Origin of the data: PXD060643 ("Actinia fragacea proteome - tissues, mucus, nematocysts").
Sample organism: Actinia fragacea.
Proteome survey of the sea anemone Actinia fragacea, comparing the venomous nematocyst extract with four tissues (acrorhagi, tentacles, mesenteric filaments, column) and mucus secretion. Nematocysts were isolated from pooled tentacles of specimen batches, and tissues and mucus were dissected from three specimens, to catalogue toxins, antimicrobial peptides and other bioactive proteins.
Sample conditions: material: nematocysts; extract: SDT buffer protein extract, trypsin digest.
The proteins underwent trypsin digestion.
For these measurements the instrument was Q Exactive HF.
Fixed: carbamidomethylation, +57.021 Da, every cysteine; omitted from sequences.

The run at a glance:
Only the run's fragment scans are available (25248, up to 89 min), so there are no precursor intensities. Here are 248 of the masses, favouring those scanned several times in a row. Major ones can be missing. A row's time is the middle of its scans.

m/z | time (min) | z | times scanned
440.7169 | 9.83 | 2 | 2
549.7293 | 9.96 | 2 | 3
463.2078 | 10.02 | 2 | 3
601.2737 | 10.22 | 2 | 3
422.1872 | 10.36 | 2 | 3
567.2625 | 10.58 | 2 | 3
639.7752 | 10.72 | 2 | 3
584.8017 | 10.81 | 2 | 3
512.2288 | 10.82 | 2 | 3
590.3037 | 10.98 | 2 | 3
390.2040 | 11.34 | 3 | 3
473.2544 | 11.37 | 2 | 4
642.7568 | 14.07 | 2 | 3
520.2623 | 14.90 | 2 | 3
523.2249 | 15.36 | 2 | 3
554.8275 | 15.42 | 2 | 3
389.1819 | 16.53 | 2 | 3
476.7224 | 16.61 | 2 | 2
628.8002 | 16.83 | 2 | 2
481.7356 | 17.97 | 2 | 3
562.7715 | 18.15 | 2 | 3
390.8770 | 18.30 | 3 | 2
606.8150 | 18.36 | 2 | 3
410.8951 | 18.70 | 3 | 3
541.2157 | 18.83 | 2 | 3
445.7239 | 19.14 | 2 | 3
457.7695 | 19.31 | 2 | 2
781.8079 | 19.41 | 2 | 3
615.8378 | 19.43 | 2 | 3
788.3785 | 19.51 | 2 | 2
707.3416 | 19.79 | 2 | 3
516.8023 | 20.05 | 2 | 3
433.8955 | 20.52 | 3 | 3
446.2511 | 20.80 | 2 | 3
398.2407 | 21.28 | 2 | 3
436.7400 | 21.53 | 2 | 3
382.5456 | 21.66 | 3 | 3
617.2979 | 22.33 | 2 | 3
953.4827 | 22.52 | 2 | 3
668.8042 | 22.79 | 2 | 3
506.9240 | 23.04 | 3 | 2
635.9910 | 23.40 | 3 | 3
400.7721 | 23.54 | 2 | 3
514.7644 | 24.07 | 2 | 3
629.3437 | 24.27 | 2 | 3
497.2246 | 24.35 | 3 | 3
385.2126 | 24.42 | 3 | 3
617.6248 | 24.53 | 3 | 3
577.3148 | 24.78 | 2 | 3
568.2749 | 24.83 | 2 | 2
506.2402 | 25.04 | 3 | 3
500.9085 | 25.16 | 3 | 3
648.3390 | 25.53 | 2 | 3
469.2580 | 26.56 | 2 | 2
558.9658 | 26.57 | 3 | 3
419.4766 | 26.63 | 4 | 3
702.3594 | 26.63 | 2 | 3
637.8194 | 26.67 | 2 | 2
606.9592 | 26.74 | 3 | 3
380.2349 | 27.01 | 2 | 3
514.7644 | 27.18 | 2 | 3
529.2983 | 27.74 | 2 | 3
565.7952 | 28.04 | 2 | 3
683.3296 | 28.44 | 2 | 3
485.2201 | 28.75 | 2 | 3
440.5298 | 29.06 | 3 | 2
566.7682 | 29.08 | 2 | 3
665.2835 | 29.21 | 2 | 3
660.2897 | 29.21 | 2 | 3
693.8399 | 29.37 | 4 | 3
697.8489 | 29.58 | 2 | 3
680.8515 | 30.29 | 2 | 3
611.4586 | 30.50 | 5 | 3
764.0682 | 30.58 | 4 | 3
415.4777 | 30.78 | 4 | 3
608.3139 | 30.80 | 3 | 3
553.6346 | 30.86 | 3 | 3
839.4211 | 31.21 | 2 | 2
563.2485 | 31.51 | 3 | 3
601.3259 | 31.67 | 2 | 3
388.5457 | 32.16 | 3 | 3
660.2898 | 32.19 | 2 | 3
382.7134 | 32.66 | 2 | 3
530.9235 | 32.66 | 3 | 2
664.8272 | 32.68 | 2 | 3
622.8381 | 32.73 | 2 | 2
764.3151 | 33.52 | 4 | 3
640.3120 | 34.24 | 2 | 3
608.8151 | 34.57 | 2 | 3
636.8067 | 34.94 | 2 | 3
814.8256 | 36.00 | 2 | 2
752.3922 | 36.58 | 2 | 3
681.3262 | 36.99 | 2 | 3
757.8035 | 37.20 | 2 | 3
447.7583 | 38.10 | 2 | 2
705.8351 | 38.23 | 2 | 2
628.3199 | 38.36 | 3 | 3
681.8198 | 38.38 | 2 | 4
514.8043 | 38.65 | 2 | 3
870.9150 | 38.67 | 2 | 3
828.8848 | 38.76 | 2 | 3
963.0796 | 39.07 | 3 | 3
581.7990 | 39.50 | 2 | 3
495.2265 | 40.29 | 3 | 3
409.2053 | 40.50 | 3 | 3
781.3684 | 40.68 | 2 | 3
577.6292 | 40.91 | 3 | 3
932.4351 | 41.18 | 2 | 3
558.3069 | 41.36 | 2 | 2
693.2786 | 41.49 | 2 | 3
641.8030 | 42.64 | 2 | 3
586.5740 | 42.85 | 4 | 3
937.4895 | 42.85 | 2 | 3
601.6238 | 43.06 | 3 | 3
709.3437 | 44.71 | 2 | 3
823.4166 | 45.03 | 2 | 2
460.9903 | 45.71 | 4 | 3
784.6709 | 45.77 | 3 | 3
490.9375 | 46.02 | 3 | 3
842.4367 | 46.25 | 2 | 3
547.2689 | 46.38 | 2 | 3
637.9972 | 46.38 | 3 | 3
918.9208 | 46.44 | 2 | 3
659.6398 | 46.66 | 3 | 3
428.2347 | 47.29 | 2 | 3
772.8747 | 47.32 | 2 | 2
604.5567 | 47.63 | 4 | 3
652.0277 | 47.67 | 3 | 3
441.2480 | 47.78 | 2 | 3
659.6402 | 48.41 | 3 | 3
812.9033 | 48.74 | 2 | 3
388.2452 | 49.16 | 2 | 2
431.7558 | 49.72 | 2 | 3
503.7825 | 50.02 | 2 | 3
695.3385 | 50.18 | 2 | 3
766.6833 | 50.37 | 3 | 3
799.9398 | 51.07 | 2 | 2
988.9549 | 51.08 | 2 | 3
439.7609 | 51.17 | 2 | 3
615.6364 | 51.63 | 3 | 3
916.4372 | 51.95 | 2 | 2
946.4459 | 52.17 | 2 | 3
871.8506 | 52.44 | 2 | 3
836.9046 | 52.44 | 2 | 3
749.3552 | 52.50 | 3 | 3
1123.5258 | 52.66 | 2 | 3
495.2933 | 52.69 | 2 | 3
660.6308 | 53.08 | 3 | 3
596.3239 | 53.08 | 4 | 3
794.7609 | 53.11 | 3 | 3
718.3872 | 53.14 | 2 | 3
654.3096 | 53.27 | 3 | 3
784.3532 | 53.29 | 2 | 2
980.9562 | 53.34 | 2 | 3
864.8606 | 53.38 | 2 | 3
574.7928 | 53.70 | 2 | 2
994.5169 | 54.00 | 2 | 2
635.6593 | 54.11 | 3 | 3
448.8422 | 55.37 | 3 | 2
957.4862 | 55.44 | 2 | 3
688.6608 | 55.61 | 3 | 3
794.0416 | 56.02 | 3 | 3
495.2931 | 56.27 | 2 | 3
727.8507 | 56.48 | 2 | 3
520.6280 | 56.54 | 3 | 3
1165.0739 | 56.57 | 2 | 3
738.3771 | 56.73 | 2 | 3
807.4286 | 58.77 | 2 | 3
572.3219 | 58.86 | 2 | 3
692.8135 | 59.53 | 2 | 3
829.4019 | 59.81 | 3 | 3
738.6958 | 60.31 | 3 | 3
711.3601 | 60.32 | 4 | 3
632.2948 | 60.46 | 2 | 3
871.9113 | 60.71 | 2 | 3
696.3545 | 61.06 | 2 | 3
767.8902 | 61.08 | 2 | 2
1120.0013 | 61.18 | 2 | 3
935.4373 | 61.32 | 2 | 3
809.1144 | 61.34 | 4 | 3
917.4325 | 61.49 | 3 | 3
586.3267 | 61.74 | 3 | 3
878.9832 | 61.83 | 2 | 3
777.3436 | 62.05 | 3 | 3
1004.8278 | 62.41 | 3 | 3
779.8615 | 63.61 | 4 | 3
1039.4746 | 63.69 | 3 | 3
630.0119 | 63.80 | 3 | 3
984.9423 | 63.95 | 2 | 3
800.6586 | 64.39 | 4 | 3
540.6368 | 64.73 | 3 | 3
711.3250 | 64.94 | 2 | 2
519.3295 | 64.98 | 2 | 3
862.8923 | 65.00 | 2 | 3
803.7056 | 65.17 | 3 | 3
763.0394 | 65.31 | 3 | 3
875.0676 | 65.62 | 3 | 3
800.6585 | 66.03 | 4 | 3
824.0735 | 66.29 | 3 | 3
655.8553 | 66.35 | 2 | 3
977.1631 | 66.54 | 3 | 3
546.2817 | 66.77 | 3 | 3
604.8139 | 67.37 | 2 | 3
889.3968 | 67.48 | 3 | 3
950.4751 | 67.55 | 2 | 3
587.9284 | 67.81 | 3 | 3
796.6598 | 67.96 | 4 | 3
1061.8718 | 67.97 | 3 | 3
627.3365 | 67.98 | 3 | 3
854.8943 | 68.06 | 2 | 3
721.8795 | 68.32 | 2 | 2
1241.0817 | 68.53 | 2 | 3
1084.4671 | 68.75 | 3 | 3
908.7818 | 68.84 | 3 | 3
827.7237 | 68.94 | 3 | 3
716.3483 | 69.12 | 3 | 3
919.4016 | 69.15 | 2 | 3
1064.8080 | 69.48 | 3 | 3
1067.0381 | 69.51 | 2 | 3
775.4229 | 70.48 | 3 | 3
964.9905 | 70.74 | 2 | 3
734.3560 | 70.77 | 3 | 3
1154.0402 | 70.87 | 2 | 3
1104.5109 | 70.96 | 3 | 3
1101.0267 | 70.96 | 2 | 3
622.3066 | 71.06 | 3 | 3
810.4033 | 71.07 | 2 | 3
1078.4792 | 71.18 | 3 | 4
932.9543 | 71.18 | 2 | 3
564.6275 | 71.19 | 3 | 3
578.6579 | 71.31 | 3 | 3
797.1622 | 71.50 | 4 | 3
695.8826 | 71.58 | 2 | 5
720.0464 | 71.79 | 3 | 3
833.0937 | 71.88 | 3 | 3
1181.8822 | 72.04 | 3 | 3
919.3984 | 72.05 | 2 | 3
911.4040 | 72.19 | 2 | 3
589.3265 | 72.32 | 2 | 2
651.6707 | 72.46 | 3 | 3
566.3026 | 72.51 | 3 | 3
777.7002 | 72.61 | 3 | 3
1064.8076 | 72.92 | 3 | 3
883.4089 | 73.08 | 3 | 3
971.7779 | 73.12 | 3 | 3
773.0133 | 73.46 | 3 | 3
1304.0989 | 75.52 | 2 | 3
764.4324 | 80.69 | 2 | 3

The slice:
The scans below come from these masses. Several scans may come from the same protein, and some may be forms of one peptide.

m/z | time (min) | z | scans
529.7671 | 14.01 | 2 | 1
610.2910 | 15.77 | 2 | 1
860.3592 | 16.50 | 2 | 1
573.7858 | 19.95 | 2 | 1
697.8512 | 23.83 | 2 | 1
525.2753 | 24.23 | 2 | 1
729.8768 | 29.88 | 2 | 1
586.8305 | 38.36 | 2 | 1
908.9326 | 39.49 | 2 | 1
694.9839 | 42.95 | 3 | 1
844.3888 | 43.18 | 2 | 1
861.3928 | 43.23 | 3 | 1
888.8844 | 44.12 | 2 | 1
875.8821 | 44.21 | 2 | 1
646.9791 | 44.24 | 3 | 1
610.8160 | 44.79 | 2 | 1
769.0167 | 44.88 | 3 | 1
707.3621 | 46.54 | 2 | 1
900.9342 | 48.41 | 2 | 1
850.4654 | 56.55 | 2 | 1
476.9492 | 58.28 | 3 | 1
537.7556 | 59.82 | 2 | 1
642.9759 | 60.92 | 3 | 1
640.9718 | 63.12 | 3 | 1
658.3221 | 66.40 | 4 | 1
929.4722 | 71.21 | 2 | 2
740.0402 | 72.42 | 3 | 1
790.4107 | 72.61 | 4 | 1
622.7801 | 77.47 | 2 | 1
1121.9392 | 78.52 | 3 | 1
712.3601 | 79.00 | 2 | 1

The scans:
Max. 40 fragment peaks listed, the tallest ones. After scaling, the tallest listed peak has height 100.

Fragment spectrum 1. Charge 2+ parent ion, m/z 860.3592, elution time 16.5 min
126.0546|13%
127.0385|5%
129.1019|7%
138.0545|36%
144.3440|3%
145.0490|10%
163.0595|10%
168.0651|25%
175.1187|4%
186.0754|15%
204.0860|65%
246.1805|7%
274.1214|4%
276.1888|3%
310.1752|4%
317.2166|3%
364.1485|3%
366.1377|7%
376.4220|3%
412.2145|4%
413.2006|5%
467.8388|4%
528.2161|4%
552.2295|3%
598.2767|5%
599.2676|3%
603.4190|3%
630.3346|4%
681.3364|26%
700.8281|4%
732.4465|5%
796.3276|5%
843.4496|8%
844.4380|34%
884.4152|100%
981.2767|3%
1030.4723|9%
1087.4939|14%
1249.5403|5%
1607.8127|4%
Proposed sequence: no peptide assigned

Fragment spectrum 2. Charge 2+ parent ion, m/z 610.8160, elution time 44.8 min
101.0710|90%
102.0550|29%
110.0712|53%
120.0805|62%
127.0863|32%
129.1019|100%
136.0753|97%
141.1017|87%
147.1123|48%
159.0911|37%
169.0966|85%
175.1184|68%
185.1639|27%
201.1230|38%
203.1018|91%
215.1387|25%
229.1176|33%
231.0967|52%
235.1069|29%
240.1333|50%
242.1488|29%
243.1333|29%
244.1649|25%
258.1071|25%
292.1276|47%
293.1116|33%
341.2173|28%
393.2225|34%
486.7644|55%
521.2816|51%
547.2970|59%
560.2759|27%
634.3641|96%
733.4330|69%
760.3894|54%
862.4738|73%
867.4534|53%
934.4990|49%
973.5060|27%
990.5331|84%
Proposed sequence: TEQEVLQAFR [99%]
Interpreted peaks: imm(Q) 101.07 | imm(E) 102.06 | imm(F) 120.08 | y1 175.12 | a2 203.10 | b2 231.10 | internal VLQ 341.22 | y3 393.22 | y8-H2O^2 486.76 | y4 521.28 | y5 634.36 | y6 733.43 | y7 862.47 | y8-NH3 973.51 | y8 990.53

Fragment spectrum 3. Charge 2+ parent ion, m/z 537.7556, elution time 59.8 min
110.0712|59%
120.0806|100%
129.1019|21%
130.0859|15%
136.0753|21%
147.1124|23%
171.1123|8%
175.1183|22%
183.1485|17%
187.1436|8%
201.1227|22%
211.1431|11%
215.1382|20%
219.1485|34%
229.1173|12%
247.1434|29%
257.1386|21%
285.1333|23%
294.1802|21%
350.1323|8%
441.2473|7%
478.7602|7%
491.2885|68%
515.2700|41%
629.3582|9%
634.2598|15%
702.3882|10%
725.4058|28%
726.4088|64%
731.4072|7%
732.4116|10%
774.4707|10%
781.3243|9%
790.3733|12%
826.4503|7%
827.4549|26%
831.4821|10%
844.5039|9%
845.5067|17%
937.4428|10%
Proposed sequence: HFSFDFFK [99%]
Interpreted peaks: imm(H) 110.07 | imm(F) 120.08 | y1-H2O 129.10 | y1-NH3 130.09 | y1 147.11 | a2 257.14 | b2 285.13 | y2 294.18 | internal SFD 350.13 | y3 441.25 | b5 634.26 | b6 781.32 | y6 790.37 | y7 937.44

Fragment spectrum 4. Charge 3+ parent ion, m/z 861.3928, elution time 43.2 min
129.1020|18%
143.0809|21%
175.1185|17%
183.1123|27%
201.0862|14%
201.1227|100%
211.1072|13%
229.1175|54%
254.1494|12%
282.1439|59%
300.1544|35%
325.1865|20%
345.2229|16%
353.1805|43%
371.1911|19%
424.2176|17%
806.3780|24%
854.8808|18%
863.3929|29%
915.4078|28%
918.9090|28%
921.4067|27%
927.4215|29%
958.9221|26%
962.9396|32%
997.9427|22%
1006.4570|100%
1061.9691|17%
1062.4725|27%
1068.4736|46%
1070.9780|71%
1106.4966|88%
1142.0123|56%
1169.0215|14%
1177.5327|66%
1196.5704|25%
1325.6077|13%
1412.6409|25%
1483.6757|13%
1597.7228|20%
Proposed sequence: EVAAAESAQQNASEKFDNMSEVAR [90%]
Interpreted peaks: internal AA 143.08 | y1 175.12 | internal AE 201.09 | a2 201.12 | b2-H2O 211.11 | b2 229.12 | b3-H2O 282.14 | b3 300.15 | y3 345.22 | b4-H2O 353.18 | b4 371.19 | b5-H2O 424.22 | y7 806.38 | y15-NH3^2 854.88 | y15^2 863.39 | y16-NH3^2 918.91 | y8 921.41 | y16^2 927.42 | y17^2 962.94 | y18-NH3^2 997.94 | y18^2 1006.46 | y19-H2O^2 1061.97 | y19-NH3^2 1062.47 | y9 1068.47 | y19^2 1070.98 | y20^2 1106.50 | y21^2 1142.01 | b22^2 1169.02 | y22^2 1177.53 | y10 1196.57 | y11 1325.61 | y12 1412.64 | y13 1483.68 | y14 1597.72

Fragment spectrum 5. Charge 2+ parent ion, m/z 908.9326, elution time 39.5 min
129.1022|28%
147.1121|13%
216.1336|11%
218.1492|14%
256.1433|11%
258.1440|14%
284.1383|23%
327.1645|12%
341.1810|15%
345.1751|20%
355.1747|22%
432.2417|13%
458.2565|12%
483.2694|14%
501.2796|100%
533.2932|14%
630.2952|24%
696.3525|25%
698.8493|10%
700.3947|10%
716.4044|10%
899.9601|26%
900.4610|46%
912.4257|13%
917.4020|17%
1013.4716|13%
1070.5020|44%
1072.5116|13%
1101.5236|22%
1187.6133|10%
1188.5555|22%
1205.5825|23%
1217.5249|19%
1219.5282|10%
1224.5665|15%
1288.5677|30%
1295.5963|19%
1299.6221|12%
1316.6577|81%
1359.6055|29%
Proposed sequence: ISTGVAAM(+15.99)GTSEYTGLDK [99%]
Interpreted peaks: y1-H2O 129.10 | y1 147.11 | internal TGV 258.14 | b4-H2O 341.18 | internal STGV 345.18 | y4 432.24 | b5 458.26 | y5 533.29 | y6 696.35 | y8 912.43 | y9 1013.47 | y10 1070.50 | y11 1217.52 | y12-CH4SO 1224.57 | y12 1288.57 | y13-CH4SO 1295.60 | y13 1359.61

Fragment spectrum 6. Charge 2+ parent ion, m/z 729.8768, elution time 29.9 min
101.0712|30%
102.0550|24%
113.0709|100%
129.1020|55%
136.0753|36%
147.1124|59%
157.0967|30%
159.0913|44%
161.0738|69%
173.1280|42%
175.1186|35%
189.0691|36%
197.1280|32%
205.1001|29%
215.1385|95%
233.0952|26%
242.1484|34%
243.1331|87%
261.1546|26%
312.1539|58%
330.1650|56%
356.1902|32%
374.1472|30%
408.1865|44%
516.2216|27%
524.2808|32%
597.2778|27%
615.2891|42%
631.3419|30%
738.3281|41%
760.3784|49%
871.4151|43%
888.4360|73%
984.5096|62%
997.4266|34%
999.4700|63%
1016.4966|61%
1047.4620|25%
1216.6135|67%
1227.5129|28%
Proposed sequence: LESLQQENEQLK [99%]
Interpreted peaks: imm(Q) 101.07 | imm(E) 102.06 | y1-H2O 129.10 | y1 147.11 | a2 215.14 | internal LQ 242.15 | b2 243.13 | b3-H2O 312.15 | b3 330.17 | y5 631.34 | y6 760.38 | y7-NH3 871.42 | y7 888.44 | y8-NH3 999.47 | y8 1016.50 | y10 1216.61

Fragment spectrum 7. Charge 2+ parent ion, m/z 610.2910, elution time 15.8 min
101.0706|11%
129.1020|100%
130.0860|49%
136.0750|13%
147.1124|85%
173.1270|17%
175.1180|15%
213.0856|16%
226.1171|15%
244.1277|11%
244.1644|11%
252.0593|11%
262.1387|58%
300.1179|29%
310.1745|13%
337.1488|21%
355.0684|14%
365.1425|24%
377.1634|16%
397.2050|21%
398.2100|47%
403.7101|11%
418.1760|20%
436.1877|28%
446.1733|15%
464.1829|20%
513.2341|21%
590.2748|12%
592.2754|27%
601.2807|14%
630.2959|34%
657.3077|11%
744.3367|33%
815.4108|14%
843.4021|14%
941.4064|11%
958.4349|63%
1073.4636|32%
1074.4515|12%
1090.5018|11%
Proposed sequence: RPNFDNVDDK [99%]
Interpreted peaks: y1-H2O 129.10 | y1-NH3 130.09 | y1 147.11 | y2-H2O 244.13 | y2 262.14 | y3 377.16 | y7-NH3^2 418.18 | y5 590.27 | parent-H2O^2 601.28 | b5 630.30 | b6 744.34 | a7 815.41 | b7 843.40 | b8-NH3 941.41 | b8 958.43 | b9 1073.46

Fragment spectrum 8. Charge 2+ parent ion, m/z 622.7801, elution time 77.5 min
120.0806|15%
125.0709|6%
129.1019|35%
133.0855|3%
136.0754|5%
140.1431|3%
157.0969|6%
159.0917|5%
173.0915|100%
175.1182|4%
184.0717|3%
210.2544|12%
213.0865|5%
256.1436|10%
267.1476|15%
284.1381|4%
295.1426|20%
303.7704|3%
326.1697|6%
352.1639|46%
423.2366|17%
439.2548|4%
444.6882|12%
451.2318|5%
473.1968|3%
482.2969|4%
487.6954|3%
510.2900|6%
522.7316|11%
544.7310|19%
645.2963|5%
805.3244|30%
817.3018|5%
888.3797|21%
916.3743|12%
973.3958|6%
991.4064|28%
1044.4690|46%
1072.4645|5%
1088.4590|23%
Proposed sequence: none found

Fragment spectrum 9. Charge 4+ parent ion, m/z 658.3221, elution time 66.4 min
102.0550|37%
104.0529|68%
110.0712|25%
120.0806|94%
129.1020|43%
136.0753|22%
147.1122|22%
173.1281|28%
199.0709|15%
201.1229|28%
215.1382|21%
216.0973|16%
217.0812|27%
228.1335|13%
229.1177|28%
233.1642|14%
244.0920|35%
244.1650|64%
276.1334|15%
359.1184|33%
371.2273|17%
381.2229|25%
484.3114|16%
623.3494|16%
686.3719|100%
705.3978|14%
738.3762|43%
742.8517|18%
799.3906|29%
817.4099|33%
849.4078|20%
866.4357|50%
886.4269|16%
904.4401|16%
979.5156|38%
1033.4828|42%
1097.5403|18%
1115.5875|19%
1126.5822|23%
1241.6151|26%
Proposed sequence: KIEISDMSEINEDFLQDELHPK [99%]
Interpreted peaks: imm(E) 102.06 | imm(M) 104.05 | imm(H) 110.07 | imm(F) 120.08 | y1-H2O 129.10 | y1 147.11 | internal IS-CO 173.13 | internal SE-H2O 199.07 | internal IS 201.12 | internal NE-CO 216.10 | internal SE 217.08 | internal IN 228.13 | internal NE 244.09 | y2 244.17 | internal NED 359.12 | b3 371.23 | y3 381.22 | b4 484.31 | y5 623.35 | b6 686.37 | y6 738.38 | y12^2 742.85 | y13^2 799.39 | b7 817.41 | y7-NH3 849.41 | y7 866.44 | b8-H2O 886.43 | b8 904.44 | y8 979.52 | b9 1033.48 | y9 1126.58 | y10 1241.62

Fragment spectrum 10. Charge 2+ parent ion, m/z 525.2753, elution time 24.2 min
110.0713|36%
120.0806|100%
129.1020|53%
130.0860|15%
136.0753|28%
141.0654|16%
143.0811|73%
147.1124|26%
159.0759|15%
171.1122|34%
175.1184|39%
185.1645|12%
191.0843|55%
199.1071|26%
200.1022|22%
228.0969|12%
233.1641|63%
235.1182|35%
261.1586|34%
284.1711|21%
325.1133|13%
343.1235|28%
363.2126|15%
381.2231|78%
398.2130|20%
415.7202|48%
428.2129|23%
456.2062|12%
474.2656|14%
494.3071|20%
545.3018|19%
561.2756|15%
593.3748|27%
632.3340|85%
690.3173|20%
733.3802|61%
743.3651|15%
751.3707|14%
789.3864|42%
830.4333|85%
Proposed sequence: FLVEYHNK [99%]
Interpreted peaks: imm(H) 110.07 | imm(F) 120.08 | y1-H2O 129.10 | y1-NH3 130.09 | imm(Y) 136.08 | y1 147.11 | a2 233.16 | b2 261.16 | y3 398.21 | y4 561.28 | y5 690.32 | b6 789.39
Probable co-eluting peptide: SMPTSAAIDR, 2+, precursor 524.76. Ions: y1 175.12 | y4 474.27 | y5 545.30 | y6 632.33 | y7 733.38 | y8 830.43

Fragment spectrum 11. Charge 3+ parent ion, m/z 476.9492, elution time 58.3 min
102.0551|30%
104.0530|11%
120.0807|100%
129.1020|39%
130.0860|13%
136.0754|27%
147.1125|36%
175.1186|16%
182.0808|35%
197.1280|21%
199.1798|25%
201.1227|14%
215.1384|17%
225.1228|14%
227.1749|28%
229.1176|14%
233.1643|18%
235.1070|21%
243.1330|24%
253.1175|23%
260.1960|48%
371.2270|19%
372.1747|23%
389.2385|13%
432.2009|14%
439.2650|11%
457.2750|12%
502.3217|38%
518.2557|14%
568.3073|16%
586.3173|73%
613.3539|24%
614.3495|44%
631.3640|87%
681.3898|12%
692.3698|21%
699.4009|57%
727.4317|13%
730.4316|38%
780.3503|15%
Proposed sequence: KNLTELVELELK [99%]
Interpreted peaks: imm(E) 102.06 | y1-H2O 129.10 | y1-NH3 130.09 | y1 147.11 | internal LT-H2O 197.13 | internal VE-CO 201.12 | internal LT 215.14 | internal EL-H2O 225.12 | internal VE 229.12 | internal EL 243.13 | y2 260.20 | y3-H2O 371.23 | internal ELE 372.17 | y3 389.24 | b4-H2O 439.27 | b4 457.28 | y4 502.32 | b5-H2O 568.31 | b5 586.32 | y5-H2O 613.35 | y5 631.36 | b6-H2O 681.39 | b6 699.40 | y6 730.43

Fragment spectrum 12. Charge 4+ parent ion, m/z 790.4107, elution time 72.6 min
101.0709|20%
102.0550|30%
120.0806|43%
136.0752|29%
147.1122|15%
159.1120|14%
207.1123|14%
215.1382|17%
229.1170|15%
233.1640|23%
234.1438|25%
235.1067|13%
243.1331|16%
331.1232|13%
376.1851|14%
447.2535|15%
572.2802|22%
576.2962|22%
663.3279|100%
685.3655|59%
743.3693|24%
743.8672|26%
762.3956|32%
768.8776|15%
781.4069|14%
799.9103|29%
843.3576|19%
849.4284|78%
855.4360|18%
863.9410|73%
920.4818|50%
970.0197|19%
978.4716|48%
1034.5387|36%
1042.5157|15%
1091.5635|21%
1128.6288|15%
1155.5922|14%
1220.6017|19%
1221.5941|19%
Proposed sequence: AYISHIPTKDPDFLQLVELESVSENVSK [99%]
Interpreted peaks: imm(Q) 101.07 | imm(E) 102.06 | imm(F) 120.08 | imm(Y) 136.08 | y1 147.11 | a2 207.11 | internal EL-CO 215.14 | internal VE 229.12 | y2 234.14 | b2 235.11 | internal EL 243.13 | internal SEN 331.12 | internal DFL 376.19 | y4 447.25 | b5 572.28 | y5 576.30 | y6 663.33 | b6 685.37 | b13^2 743.37 | b13^2+i 743.87 | y7 762.40 | b14^2 799.91 | y8 849.43 | b15^2 863.94 | b16^2 920.48 | b17^2 970.02 | y9 978.47 | b18^2 1034.54 | y10 1091.56 | b20^2 1155.59 | y11 1220.60

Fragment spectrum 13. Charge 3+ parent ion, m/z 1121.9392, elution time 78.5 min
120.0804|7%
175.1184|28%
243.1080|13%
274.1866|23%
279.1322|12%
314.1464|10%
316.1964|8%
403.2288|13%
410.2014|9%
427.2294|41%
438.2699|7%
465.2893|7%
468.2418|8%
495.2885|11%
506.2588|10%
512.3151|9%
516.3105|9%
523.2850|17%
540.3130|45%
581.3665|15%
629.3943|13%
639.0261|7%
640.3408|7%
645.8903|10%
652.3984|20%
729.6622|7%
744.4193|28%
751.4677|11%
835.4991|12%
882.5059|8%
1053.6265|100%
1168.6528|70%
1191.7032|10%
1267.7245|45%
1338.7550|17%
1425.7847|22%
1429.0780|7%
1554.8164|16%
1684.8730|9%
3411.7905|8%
Proposed sequence: LANQIPVVSVVAVMGTTEESAVDPLVDILEVR [99%]
Interpreted peaks: y1 175.12 | internal NQ 243.11 | y2 274.19 | internal ANQ 314.15 | y3 403.23 | b4-NH3 410.20 | b4 427.23 | internal QIPV 438.27 | a5 512.32 | y4 516.31 | b5-NH3 523.29 | b5 540.31 | internal PVVSVV 581.37 | y5 629.39 | y6 744.42 | b8 835.50 | y9 1053.63 | y10 1168.65 | b12 1191.70 | y11 1267.72 | y12 1338.76 | y13 1425.78 | y14 1554.82

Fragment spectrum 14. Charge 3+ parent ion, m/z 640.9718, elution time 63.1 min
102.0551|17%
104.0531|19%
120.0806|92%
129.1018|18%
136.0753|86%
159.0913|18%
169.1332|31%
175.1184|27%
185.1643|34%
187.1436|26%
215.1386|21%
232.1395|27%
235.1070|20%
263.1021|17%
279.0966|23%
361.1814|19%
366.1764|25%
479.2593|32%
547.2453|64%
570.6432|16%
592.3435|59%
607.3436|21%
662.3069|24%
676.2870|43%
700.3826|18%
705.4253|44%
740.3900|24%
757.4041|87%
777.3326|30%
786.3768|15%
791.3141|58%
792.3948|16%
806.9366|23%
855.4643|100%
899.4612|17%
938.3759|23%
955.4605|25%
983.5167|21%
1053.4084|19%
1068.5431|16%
Proposed sequence: LHDLLLYDFDEGEEGR [99%]
Interpreted peaks: imm(E) 102.06 | imm(F) 120.08 | imm(Y) 136.08 | y1 175.12 | y2 232.14 | internal DF-CO 235.11 | internal DF 263.10 | internal YD 279.10 | y3 361.18 | b3 366.18 | b4 479.26 | y5 547.25 | b5 592.34 | y6 676.29 | b6 705.43 | y7 791.31 | y8 938.38 | b8 983.52 | y9 1053.41

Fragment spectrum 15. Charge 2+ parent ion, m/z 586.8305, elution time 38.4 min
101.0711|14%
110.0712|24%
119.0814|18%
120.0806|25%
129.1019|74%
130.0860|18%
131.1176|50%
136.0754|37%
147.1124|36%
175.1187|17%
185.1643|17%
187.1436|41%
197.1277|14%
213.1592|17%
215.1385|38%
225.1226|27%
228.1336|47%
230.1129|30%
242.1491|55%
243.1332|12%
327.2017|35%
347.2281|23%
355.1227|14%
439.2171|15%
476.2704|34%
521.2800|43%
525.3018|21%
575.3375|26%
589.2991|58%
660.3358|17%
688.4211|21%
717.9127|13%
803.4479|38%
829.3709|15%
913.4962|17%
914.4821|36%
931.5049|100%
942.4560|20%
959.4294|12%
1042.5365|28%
Proposed sequence: IQQDLVESIK [99%]
Interpreted peaks: imm(Q) 101.07 | y1-H2O 129.10 | y1-NH3 130.09 | y1 147.11 | internal LV-CO 185.16 | internal LV 213.16 | b2-NH3 225.12 | b2 242.15 | y3 347.23 | y4 476.27 | y9-H2O^2 521.28 | y5 575.34 | y6 688.42 | y7 803.45 | y8-H2O 913.50 | y8-NH3 914.48 | y8 931.50 | y9-NH3 1042.54

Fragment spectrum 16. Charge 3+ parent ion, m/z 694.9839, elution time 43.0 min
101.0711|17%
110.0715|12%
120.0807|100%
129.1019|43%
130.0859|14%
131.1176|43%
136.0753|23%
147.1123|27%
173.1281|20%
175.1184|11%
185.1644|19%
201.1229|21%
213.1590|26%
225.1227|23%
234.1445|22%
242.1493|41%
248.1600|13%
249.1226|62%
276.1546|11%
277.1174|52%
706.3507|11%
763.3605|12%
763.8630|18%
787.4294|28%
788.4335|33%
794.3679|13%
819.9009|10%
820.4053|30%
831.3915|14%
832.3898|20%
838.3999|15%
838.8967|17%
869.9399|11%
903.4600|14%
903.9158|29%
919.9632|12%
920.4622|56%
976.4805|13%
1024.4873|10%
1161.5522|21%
Proposed sequence: FEMAQESVHDYQQTIEK [90%]
Interpreted peaks: imm(Q) 101.07 | imm(H) 110.07 | imm(F) 120.08 | y1-H2O 129.10 | y1-NH3 130.09 | imm(Y) 136.08 | y1 147.11 | a2 249.12 | y2 276.15 | b2 277.12 | y13-NH3^2 794.37 | y14^2 838.40 | y14^2+i 838.90 | y15^2 903.92 | y8 1024.49 | y9 1161.55

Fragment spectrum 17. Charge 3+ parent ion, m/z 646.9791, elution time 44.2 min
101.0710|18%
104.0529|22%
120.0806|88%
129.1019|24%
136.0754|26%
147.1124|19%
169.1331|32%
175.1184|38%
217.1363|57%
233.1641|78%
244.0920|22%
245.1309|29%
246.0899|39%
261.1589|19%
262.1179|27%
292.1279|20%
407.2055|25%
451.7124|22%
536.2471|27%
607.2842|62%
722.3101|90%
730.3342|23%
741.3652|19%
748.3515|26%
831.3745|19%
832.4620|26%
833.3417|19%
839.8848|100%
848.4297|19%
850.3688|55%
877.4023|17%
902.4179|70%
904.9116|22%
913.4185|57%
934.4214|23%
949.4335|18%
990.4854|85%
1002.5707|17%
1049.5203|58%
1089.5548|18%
Proposed sequence: IFSDREIEVQDAEMTR [99%]
Interpreted peaks: imm(Q) 101.07 | imm(M) 104.05 | imm(F) 120.08 | y1 175.12 | a2 233.16 | internal QD 244.09 | b2 261.16 | y3 407.21 | y4 536.25 | y5 607.28 | y6 722.31 | y14-NH3^2 831.37 | y7-NH3 833.34 | y14^2 839.88 | y7 850.37 | y15-NH3^2 904.91 | y15^2 913.42 | y8 949.43 | b8 990.49 | b9 1089.55

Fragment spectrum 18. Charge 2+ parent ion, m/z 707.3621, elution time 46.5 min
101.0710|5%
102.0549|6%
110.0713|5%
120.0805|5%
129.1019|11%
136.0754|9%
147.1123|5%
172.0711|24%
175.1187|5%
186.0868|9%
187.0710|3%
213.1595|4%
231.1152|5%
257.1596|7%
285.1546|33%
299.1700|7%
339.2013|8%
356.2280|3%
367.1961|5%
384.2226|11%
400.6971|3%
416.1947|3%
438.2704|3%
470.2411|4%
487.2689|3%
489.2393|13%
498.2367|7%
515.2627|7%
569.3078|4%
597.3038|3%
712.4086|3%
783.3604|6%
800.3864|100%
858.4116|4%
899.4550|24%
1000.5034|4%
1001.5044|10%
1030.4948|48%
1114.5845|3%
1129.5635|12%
Proposed sequence: GNLVMVPVDENAR [99%]
Interpreted peaks: imm(E) 102.05 | b2 172.07 | y1 175.12 | internal NA 186.09 | internal LV 213.16 | internal VM 231.12 | a3 257.16 | b3 285.15 | a4 356.23 | b4-NH3 367.20 | b4 384.22 | y7^2 400.70 | a5 487.27 | y4 489.24 | b5-NH3 498.24 | b5 515.26 | b6-NH3 597.30 | y7-NH3 783.36 | y7 800.39 | y8 899.46 | y9 1030.49 | y10 1129.56

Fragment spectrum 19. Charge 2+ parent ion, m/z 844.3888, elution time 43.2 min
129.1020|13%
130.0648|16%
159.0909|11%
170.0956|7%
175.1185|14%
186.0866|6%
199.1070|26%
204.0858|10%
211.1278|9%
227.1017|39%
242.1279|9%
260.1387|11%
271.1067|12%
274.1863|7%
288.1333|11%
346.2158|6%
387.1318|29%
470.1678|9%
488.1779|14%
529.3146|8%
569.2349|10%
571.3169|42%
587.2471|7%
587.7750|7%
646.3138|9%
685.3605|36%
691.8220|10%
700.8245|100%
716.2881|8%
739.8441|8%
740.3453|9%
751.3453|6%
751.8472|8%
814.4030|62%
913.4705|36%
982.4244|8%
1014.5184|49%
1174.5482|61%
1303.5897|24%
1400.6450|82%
Proposed sequence: WTPECTVENPEAVR [99%]
Interpreted peaks: imm(W) 159.09 | y1 175.12 | internal TP 199.11 | internal PE 227.10 | a2 260.14 | y2 274.19 | b2 288.13 | internal PEC 387.13 | internal TPEC 488.18 | y5 571.32 | internal PECTV 587.25 | y10^2 587.78 | y6 685.36 | y12-H2O^2 691.82 | y12^2 700.82 | internal PECTVE 716.29 | y13^2 751.35 | y13^2+i 751.85 | y7 814.40 | y8 913.47 | y9 1014.52 | y10 1174.55 | y11 1303.59 | y12 1400.65

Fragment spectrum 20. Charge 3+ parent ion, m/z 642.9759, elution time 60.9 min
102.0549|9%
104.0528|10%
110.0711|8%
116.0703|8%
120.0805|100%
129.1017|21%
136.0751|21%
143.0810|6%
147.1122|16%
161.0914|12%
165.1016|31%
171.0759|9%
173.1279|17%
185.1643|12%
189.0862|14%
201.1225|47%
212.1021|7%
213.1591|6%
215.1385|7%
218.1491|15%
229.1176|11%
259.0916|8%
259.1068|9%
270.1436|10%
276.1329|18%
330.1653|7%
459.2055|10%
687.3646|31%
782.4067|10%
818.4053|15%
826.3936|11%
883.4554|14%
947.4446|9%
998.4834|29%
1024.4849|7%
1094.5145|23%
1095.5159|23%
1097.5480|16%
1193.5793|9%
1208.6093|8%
Proposed sequence: FQSLEEVFEMPEKDAK [99%]
Interpreted peaks: imm(E) 102.05 | imm(M) 104.05 | imm(F) 120.08 | y1-H2O 129.10 | y1 147.11 | y2-NH3 201.12 | y2 218.15 | internal EV 229.12 | internal EE 259.09 | b2-NH3 259.11 | b2 276.13 | internal SLE 330.17 | internal SLEE 459.21 | y6 687.36 | y7 818.41 | y14^2 826.39 | y8 947.44 | y9 1094.51 | y9+i 1095.52 | y10 1193.58

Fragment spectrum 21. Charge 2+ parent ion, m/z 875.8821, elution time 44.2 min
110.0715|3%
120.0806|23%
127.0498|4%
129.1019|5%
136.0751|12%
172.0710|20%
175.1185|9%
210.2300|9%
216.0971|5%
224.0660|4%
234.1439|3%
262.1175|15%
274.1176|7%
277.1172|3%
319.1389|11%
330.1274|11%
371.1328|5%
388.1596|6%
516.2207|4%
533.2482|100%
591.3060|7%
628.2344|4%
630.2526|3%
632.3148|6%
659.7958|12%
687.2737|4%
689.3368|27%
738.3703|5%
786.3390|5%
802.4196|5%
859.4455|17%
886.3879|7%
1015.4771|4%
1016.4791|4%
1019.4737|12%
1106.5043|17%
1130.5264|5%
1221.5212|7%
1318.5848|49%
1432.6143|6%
Proposed sequence: GNFNPDSCGLGVPTCR [99%]
Interpreted peaks: imm(F) 120.08 | b2 172.07 | y1 175.12 | internal NF 262.12 | b3 319.14 | y4-NH3 516.22 | y4 533.25 | b6-NH3 628.23 | internal PDSCGL 630.25 | y5 632.31 | y12^2 659.80 | y6 689.34 | y7 802.42 | y8 859.45 | y9 1019.47 | y10 1106.50 | y11 1221.52 | y12 1318.58 | y13 1432.61

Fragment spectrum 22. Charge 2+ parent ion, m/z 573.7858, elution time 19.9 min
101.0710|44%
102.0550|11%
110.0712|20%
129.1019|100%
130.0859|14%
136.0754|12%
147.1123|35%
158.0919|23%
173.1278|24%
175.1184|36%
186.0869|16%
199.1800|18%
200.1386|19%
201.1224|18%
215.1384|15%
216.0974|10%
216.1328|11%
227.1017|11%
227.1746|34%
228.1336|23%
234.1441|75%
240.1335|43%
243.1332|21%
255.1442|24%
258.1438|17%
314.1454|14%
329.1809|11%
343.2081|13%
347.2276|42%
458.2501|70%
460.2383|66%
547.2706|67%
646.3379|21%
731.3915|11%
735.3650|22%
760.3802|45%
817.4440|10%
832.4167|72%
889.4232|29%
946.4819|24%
Proposed sequence: GSLENVSPESK [99%]
Interpreted peaks: imm(E) 102.06 | y1-H2O 129.10 | y1-NH3 130.09 | y1 147.11 | y2-H2O 216.13 | y2 234.14 | b3-H2O 240.13 | b3 258.14 | y4 460.24 | y5 547.27 | y6 646.34 | y7 760.38 | y8 889.42

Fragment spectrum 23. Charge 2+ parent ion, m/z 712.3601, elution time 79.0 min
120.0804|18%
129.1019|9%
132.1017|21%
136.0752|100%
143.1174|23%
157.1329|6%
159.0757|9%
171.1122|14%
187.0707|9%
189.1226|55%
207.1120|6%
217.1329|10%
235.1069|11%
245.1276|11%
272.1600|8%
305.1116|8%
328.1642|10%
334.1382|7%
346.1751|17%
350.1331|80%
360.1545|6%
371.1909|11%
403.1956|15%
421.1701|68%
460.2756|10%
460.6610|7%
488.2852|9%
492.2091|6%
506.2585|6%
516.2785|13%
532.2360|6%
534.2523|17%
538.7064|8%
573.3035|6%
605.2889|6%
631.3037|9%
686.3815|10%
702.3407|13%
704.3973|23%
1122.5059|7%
Proposed sequence: DAYAIADPFTGLGL [99%]
Interpreted peaks: imm(F) 120.08 | y1 132.10 | imm(Y) 136.08 | a2 159.08 | y2-H2O 171.11 | b2 187.07 | y2 189.12 | internal AY-CO 207.11 | internal PF-CO 217.13 | internal AY 235.11 | internal PF 245.13 | internal TGL 272.16 | internal PFT-H2O 328.16 | internal PFT 346.18 | b3 350.13 | internal DPF 360.15 | internal AIAD 371.19 | internal PFTG 403.20 | b4 421.17 | y5 460.28 | a5 506.26 | internal PFTGL 516.28 | b5 534.25 | internal PFTGLG 573.30 | b6 605.29 | y7-H2O 686.38 | y7 704.40 | b11 1122.51

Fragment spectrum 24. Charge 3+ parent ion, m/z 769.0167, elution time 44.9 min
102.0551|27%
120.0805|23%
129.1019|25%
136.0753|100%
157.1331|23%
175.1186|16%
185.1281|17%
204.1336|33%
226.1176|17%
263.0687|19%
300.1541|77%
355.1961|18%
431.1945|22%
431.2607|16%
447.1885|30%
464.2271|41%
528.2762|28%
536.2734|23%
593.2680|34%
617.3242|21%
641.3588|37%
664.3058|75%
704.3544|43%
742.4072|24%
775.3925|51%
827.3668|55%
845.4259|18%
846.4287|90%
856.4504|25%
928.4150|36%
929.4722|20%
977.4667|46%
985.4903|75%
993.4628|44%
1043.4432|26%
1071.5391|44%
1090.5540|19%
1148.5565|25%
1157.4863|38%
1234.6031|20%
Proposed sequence: RLEEITNEYNDTYAEGMTR [99%]
Interpreted peaks: imm(E) 102.06 | imm(Y) 136.08 | y1 175.12 | y4 464.23 | b4 528.28 | y5 593.27 | b5 641.36 | y6 664.31 | b6 742.41 | y7 827.37 | b7 856.45 | y8 928.42 | b8 985.49 | y9 1043.44 | b9 1148.56 | y10 1157.49
Probable co-eluting peptide: ALDMIM(+15.99)AASGEQVGK, 2+, precursor 768.87. Ions: b2 185.13 | y2 204.13 | b3 300.15 | b4 431.19 | y4 431.26 | y6 617.32 | y7 704.35 | y8 775.39 | y9 846.43 | y10 993.46

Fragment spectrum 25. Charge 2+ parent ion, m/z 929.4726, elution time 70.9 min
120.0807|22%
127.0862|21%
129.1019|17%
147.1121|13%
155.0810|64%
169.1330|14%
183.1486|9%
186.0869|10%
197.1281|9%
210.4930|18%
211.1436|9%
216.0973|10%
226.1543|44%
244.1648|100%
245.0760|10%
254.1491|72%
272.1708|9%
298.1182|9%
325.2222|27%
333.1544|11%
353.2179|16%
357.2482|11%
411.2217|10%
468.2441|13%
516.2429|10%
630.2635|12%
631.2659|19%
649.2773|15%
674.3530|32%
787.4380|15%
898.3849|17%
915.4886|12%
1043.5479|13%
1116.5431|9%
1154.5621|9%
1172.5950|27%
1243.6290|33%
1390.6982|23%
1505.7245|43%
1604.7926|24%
Proposed sequence: GPVVDFAEQQIGMEIPK [99%]
Interpreted peaks: imm(F) 120.08 | a2 127.09 | y1-H2O 129.10 | y1 147.11 | b2 155.08 | internal PV-CO 169.13 | internal IP-CO 183.15 | internal PV 197.13 | internal IP 211.14 | a3 226.15 | y2 244.16 | b3 254.15 | a4 325.22 | b4 353.22 | y3 357.25 | internal PVVD 411.22 | b5 468.24 | y6 674.35 | y7 787.44 | y8 915.49 | y9 1043.55 | y10 1172.60 | y11 1243.63 | y12 1390.70 | y13 1505.72 | y14 1604.79

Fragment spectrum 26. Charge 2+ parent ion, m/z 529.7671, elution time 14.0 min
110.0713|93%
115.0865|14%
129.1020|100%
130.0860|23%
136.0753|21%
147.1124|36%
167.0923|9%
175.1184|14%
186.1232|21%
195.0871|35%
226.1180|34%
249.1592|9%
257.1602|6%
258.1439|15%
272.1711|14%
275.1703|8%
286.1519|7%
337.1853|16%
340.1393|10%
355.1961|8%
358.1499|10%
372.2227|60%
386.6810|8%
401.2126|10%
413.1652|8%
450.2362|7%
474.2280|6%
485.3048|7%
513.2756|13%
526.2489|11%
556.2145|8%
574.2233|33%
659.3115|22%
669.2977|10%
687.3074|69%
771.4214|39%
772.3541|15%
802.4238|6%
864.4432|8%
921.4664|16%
Proposed sequence: HGYSELPQK [99%]
Interpreted peaks: imm(H) 110.07 | y1-H2O 129.10 | y1-NH3 130.09 | imm(Y) 136.08 | y1 147.11 | a2 167.09 | b2 195.09 | internal PQ 226.12 | y2-H2O 257.16 | y2-NH3 258.14 | y2 275.17 | b3-H2O 340.14 | y3-NH3 355.20 | b3 358.15 | y3 372.22 | y4 485.30 | b5-H2O 556.21 | b5 574.22 | a6 659.31 | b6-H2O 669.30 | b6 687.31 | y7 864.44 | y8 921.47

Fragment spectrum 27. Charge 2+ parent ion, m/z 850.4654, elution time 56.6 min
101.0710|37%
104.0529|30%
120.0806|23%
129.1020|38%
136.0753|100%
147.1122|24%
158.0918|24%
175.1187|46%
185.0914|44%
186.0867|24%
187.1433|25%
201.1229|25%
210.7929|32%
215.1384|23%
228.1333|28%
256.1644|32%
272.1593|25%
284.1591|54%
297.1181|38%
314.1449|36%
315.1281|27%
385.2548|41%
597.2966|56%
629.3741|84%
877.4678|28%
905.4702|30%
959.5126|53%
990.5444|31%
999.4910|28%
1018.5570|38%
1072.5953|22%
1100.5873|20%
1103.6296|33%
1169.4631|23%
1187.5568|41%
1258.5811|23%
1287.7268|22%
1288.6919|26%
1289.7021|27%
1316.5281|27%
Proposed sequence: (+42.01)-AAVQNAIISGKESLEK [90%]
Interpreted peaks: imm(Q) 101.07 | y1-H2O 129.10 | y1 147.11 | b2 185.09 | a3 256.16 | b3 284.16 | internal QNA 314.14 | b6 597.30 | y9 990.54 | y10 1103.63

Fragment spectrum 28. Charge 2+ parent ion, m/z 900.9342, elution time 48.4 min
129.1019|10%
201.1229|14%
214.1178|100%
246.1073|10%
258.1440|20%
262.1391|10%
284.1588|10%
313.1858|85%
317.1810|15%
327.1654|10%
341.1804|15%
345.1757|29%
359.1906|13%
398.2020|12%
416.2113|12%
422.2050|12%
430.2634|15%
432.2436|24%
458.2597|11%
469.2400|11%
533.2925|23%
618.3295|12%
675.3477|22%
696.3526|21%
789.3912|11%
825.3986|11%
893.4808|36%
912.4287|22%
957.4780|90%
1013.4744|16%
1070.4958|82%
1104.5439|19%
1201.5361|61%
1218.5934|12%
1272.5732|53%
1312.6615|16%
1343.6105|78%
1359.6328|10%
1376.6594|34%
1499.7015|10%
Against scan 5, this peptide measures about 16.00 Da lighter. Shared peaks include scan 5's b5, y4, y5, y6, y8, y9 and y10. Shifted by that mass: scan 5's y11 to 1201.54, y12 to 1272.57, y13 to 1343.61.
Proposed sequence: ISTGVAAMGTSEYTGLDK [99%]
Interpreted peaks: y1-H2O 129.10 | b2 201.12 | internal STG 246.11 | internal TGV 258.14 | y2 262.14 | b3-H2O 284.16 | b4-H2O 341.18 | internal STGV 345.18 | b4 359.19 | a5 430.26 | y4 432.24 | b5 458.26 | y5 533.29 | y6 696.35 | y7 825.40 | y8 912.43 | y9 1013.47 | y10 1070.50 | y11 1201.54 | y12 1272.57 | y13 1343.61 | y15 1499.70

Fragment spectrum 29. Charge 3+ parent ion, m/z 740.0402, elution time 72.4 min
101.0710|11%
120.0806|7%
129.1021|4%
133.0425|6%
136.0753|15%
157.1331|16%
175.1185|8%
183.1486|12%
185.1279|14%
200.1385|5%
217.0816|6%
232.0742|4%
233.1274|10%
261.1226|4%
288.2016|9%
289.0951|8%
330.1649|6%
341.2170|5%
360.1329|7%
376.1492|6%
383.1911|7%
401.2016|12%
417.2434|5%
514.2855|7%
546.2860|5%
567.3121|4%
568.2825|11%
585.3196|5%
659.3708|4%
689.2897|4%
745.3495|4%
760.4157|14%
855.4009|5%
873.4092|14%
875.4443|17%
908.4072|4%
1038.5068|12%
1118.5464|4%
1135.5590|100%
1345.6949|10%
Proposed sequence: unknown

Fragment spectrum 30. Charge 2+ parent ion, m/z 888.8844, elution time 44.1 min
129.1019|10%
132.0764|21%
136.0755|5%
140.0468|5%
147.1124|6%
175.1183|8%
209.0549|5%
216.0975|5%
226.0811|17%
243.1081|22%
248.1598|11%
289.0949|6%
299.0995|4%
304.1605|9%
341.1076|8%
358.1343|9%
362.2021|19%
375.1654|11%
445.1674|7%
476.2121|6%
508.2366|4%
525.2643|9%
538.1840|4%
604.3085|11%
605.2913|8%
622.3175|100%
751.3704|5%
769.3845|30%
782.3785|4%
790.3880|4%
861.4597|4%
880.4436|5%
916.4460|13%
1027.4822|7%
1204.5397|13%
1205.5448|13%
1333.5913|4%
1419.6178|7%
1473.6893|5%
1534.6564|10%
Proposed sequence: NQDSQCQFFPYNTK [99%]
Interpreted peaks: y1-H2O 129.10 | imm(Y) 136.08 | y1 147.11 | internal SQ 216.10 | b2-NH3 226.08 | b2 243.11 | y2 248.16 | internal QC 289.09 | b3-NH3 341.11 | b3 358.13 | y3 362.20 | internal PYN 375.17 | b4 445.17 | internal PYNT 476.21 | y4-NH3 508.24 | y4 525.26 | y5-H2O 604.31 | y5-NH3 605.29 | y5 622.32 | y6-H2O 751.37 | y6 769.38 | y7 916.45 | y8-NH3 1027.48 | y9 1204.54 | y9+i 1205.54 | y11 1419.62 | y12 1534.66

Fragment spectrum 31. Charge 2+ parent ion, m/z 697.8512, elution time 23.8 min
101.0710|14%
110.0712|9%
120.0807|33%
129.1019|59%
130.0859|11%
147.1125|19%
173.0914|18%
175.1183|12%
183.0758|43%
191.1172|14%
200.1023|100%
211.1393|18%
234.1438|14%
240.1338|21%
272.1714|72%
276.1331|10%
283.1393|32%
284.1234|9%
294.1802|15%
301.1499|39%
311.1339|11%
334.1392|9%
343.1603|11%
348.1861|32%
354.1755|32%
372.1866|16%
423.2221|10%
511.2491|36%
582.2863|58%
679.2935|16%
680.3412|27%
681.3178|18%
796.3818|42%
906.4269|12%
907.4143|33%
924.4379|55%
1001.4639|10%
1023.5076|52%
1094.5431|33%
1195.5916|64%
Proposed sequence: AQTAVQDVAYNSK [99%]
Interpreted peaks: imm(Q) 101.07 | y1-H2O 129.10 | y1-NH3 130.09 | y1 147.11 | internal TA 173.09 | b2-NH3 183.08 | b2 200.10 | y2 234.14 | b3-H2O 283.14 | b3-NH3 284.12 | b3 301.15 | internal VQD 343.16 | y3 348.19 | b4-H2O 354.18 | b4 372.19 | y4 511.25 | y5 582.29 | y7 796.38 | y8-H2O 906.43 | y8-NH3 907.41 | y8 924.44 | y9 1023.51 | y10 1094.54 | y11 1195.59

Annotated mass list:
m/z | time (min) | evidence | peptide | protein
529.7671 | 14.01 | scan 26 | HGYSELPQK | Uncharacterized protein LOC116300603 (A0A6P8ICM1)
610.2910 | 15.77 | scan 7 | RPNFDNVDDK | Uncharacterized protein LOC116287325 (A0A6P8H330)
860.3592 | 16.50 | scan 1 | unassigned | -
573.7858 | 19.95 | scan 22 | GSLENVSPESK | Dynactin subunit 1 (A0A6P8HNU3)
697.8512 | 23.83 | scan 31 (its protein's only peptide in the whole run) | AQTAVQDVAYNSK | Biogenesis of lysosome-related organelles complex 1 subunit 3 (A0A6P8I359) (rests on one peptide)
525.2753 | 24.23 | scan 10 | FLVEYHNK | Sorting nexin (A0A6P8IHR3)
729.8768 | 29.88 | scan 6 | LESLQQENEQLK | Dynactin subunit 1 (A0A6P8HNU3)
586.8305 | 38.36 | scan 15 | IQQDLVESIK | Dynactin subunit 1 (A0A6P8HNU3)
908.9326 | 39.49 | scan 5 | ISTGVAAM(+15.99)GTSEYTGLDK | Sorting nexin (A0A6P8IHR3)
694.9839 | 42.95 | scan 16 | FEMAQESVHDYQQTIEK | Dynactin subunit 1 (A0A6P8HNU3)
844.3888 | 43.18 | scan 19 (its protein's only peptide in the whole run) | WTPECTVENPEAVR | a variant or close relative of Betaine--homocysteine S-methyltransferase 1-like (A0A6P8IGY4) (rests on one peptide)
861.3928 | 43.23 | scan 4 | EVAAAESAQQNASEKFDNMSEVAR | Sorting nexin (A0A6P8IHR3)
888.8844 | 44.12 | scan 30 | NQDSQCQFFPYNTK | Bifunctional arginine demethylase and lysyl-hydroxylase psr-1-like (A0A6P8ISG0)
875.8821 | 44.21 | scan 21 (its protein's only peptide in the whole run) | GNFNPDSCGLGVPTCR | Anoctamin (A0A6P8ITW8) (rests on one peptide)
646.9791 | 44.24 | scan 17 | IFSDREIEVQDAEMTR | Uncharacterized protein LOC116300603 (A0A6P8ICM1)
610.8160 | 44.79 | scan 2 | TEQEVLQAFR | Bifunctional arginine demethylase and lysyl-hydroxylase psr-1-like (A0A6P8ISG0)
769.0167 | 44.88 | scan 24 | RLEEITNEYNDTYAEGMTR | Protein kinase C and casein kinase substrate in neurons protein 2-like (A0A6P8J4J8)
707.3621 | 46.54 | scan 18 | GNLVMVPVDENAR | Uncharacterized protein LOC116287325 (A0A6P8H330)
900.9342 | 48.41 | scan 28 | ISTGVAAMGTSEYTGLDK | Sorting nexin (A0A6P8IHR3)
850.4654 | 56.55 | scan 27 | (+42.01)-AAVQNAIISGKESLEK | Receptor expression-enhancing protein (A0A6P8J6W4)
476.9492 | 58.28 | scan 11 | KNLTELVELELK | Sorting nexin (A0A6P8IHR3)
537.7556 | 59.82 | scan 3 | HFSFDFFK | Bifunctional arginine demethylase and lysyl-hydroxylase psr-1-like (A0A6P8ISG0)
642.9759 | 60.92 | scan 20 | FQSLEEVFEMPEKDAK | Bifunctional arginine demethylase and lysyl-hydroxylase psr-1-like (A0A6P8ISG0)
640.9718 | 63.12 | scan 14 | LHDLLLYDFDEGEEGR | Uncharacterized protein LOC116287325 (A0A6P8H330)
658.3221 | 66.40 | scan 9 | KIEISDMSEINEDFLQDELHPK | Twinfilin (A0A6P8I3L8)
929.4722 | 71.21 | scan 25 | GPVVDFAEQQIGMEIPK | Twinfilin (A0A6P8I3L8)
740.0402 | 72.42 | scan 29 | unassigned | -
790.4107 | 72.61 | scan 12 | AYISHIPTKDPDFLQLVELESVSENVSK | Uncharacterized protein LOC116287325 (A0A6P8H330)
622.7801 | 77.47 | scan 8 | unassigned | -
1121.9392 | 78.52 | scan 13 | LANQIPVVSVVAVMGTTEESAVDPLVDILEVR | Uncharacterized protein LOC116287325 (A0A6P8H330)
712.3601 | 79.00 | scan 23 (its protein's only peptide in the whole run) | DAYAIADPFTGLGL | Arsenite methyltransferase (A0A6P8HJL2) (rests on one peptide)

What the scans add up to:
- Scans 2, 3, 20 and 30: 4 peptides of Bifunctional arginine demethylase and lysyl-hydroxylase psr-1-like (LOC116304513, A0A6P8ISG0, Actinia tenebrosa). These scans cover residues 8-17, 161-168 and 180-209 of its 336 residues.
- Scans 4, 5, 10, 11 and 28: 4 peptides of Sorting nexin (LOC116301225, A0A6P8IHR3, Actinia tenebrosa). These scans cover residues 213-220, 245-262, 333-356 and 372-383 of its 402 residues.
- Scans 6, 15, 16 and 22: 4 peptides of Dynactin subunit 1 (LOC116291280, A0A6P8HNU3, Actinia tenebrosa). These scans cover residues 115-125, 301-312, 486-502 and 803-812 of its 828 residues.
- Scans 7, 12, 13, 14 and 18: 5 peptides of Uncharacterized protein LOC116287325 (LOC116287325, A0A6P8H330, Actinia tenebrosa). These scans cover residues 20-29, 316-328, 342-373, 730-745 and 804-831 of its 896 residues.
- Scans 9 and 25: 2 peptides of Twinfilin (LOC116298198, A0A6P8I3L8, Actinia tenebrosa). These scans cover residues 278-316 of its 350 residues.
- Scans 17 and 26: 2 peptides of Uncharacterized protein LOC116300603 (LOC116300603, A0A6P8ICM1, Actinia tenebrosa). These scans cover residues 97-112 and 173-181 of its 293 residues.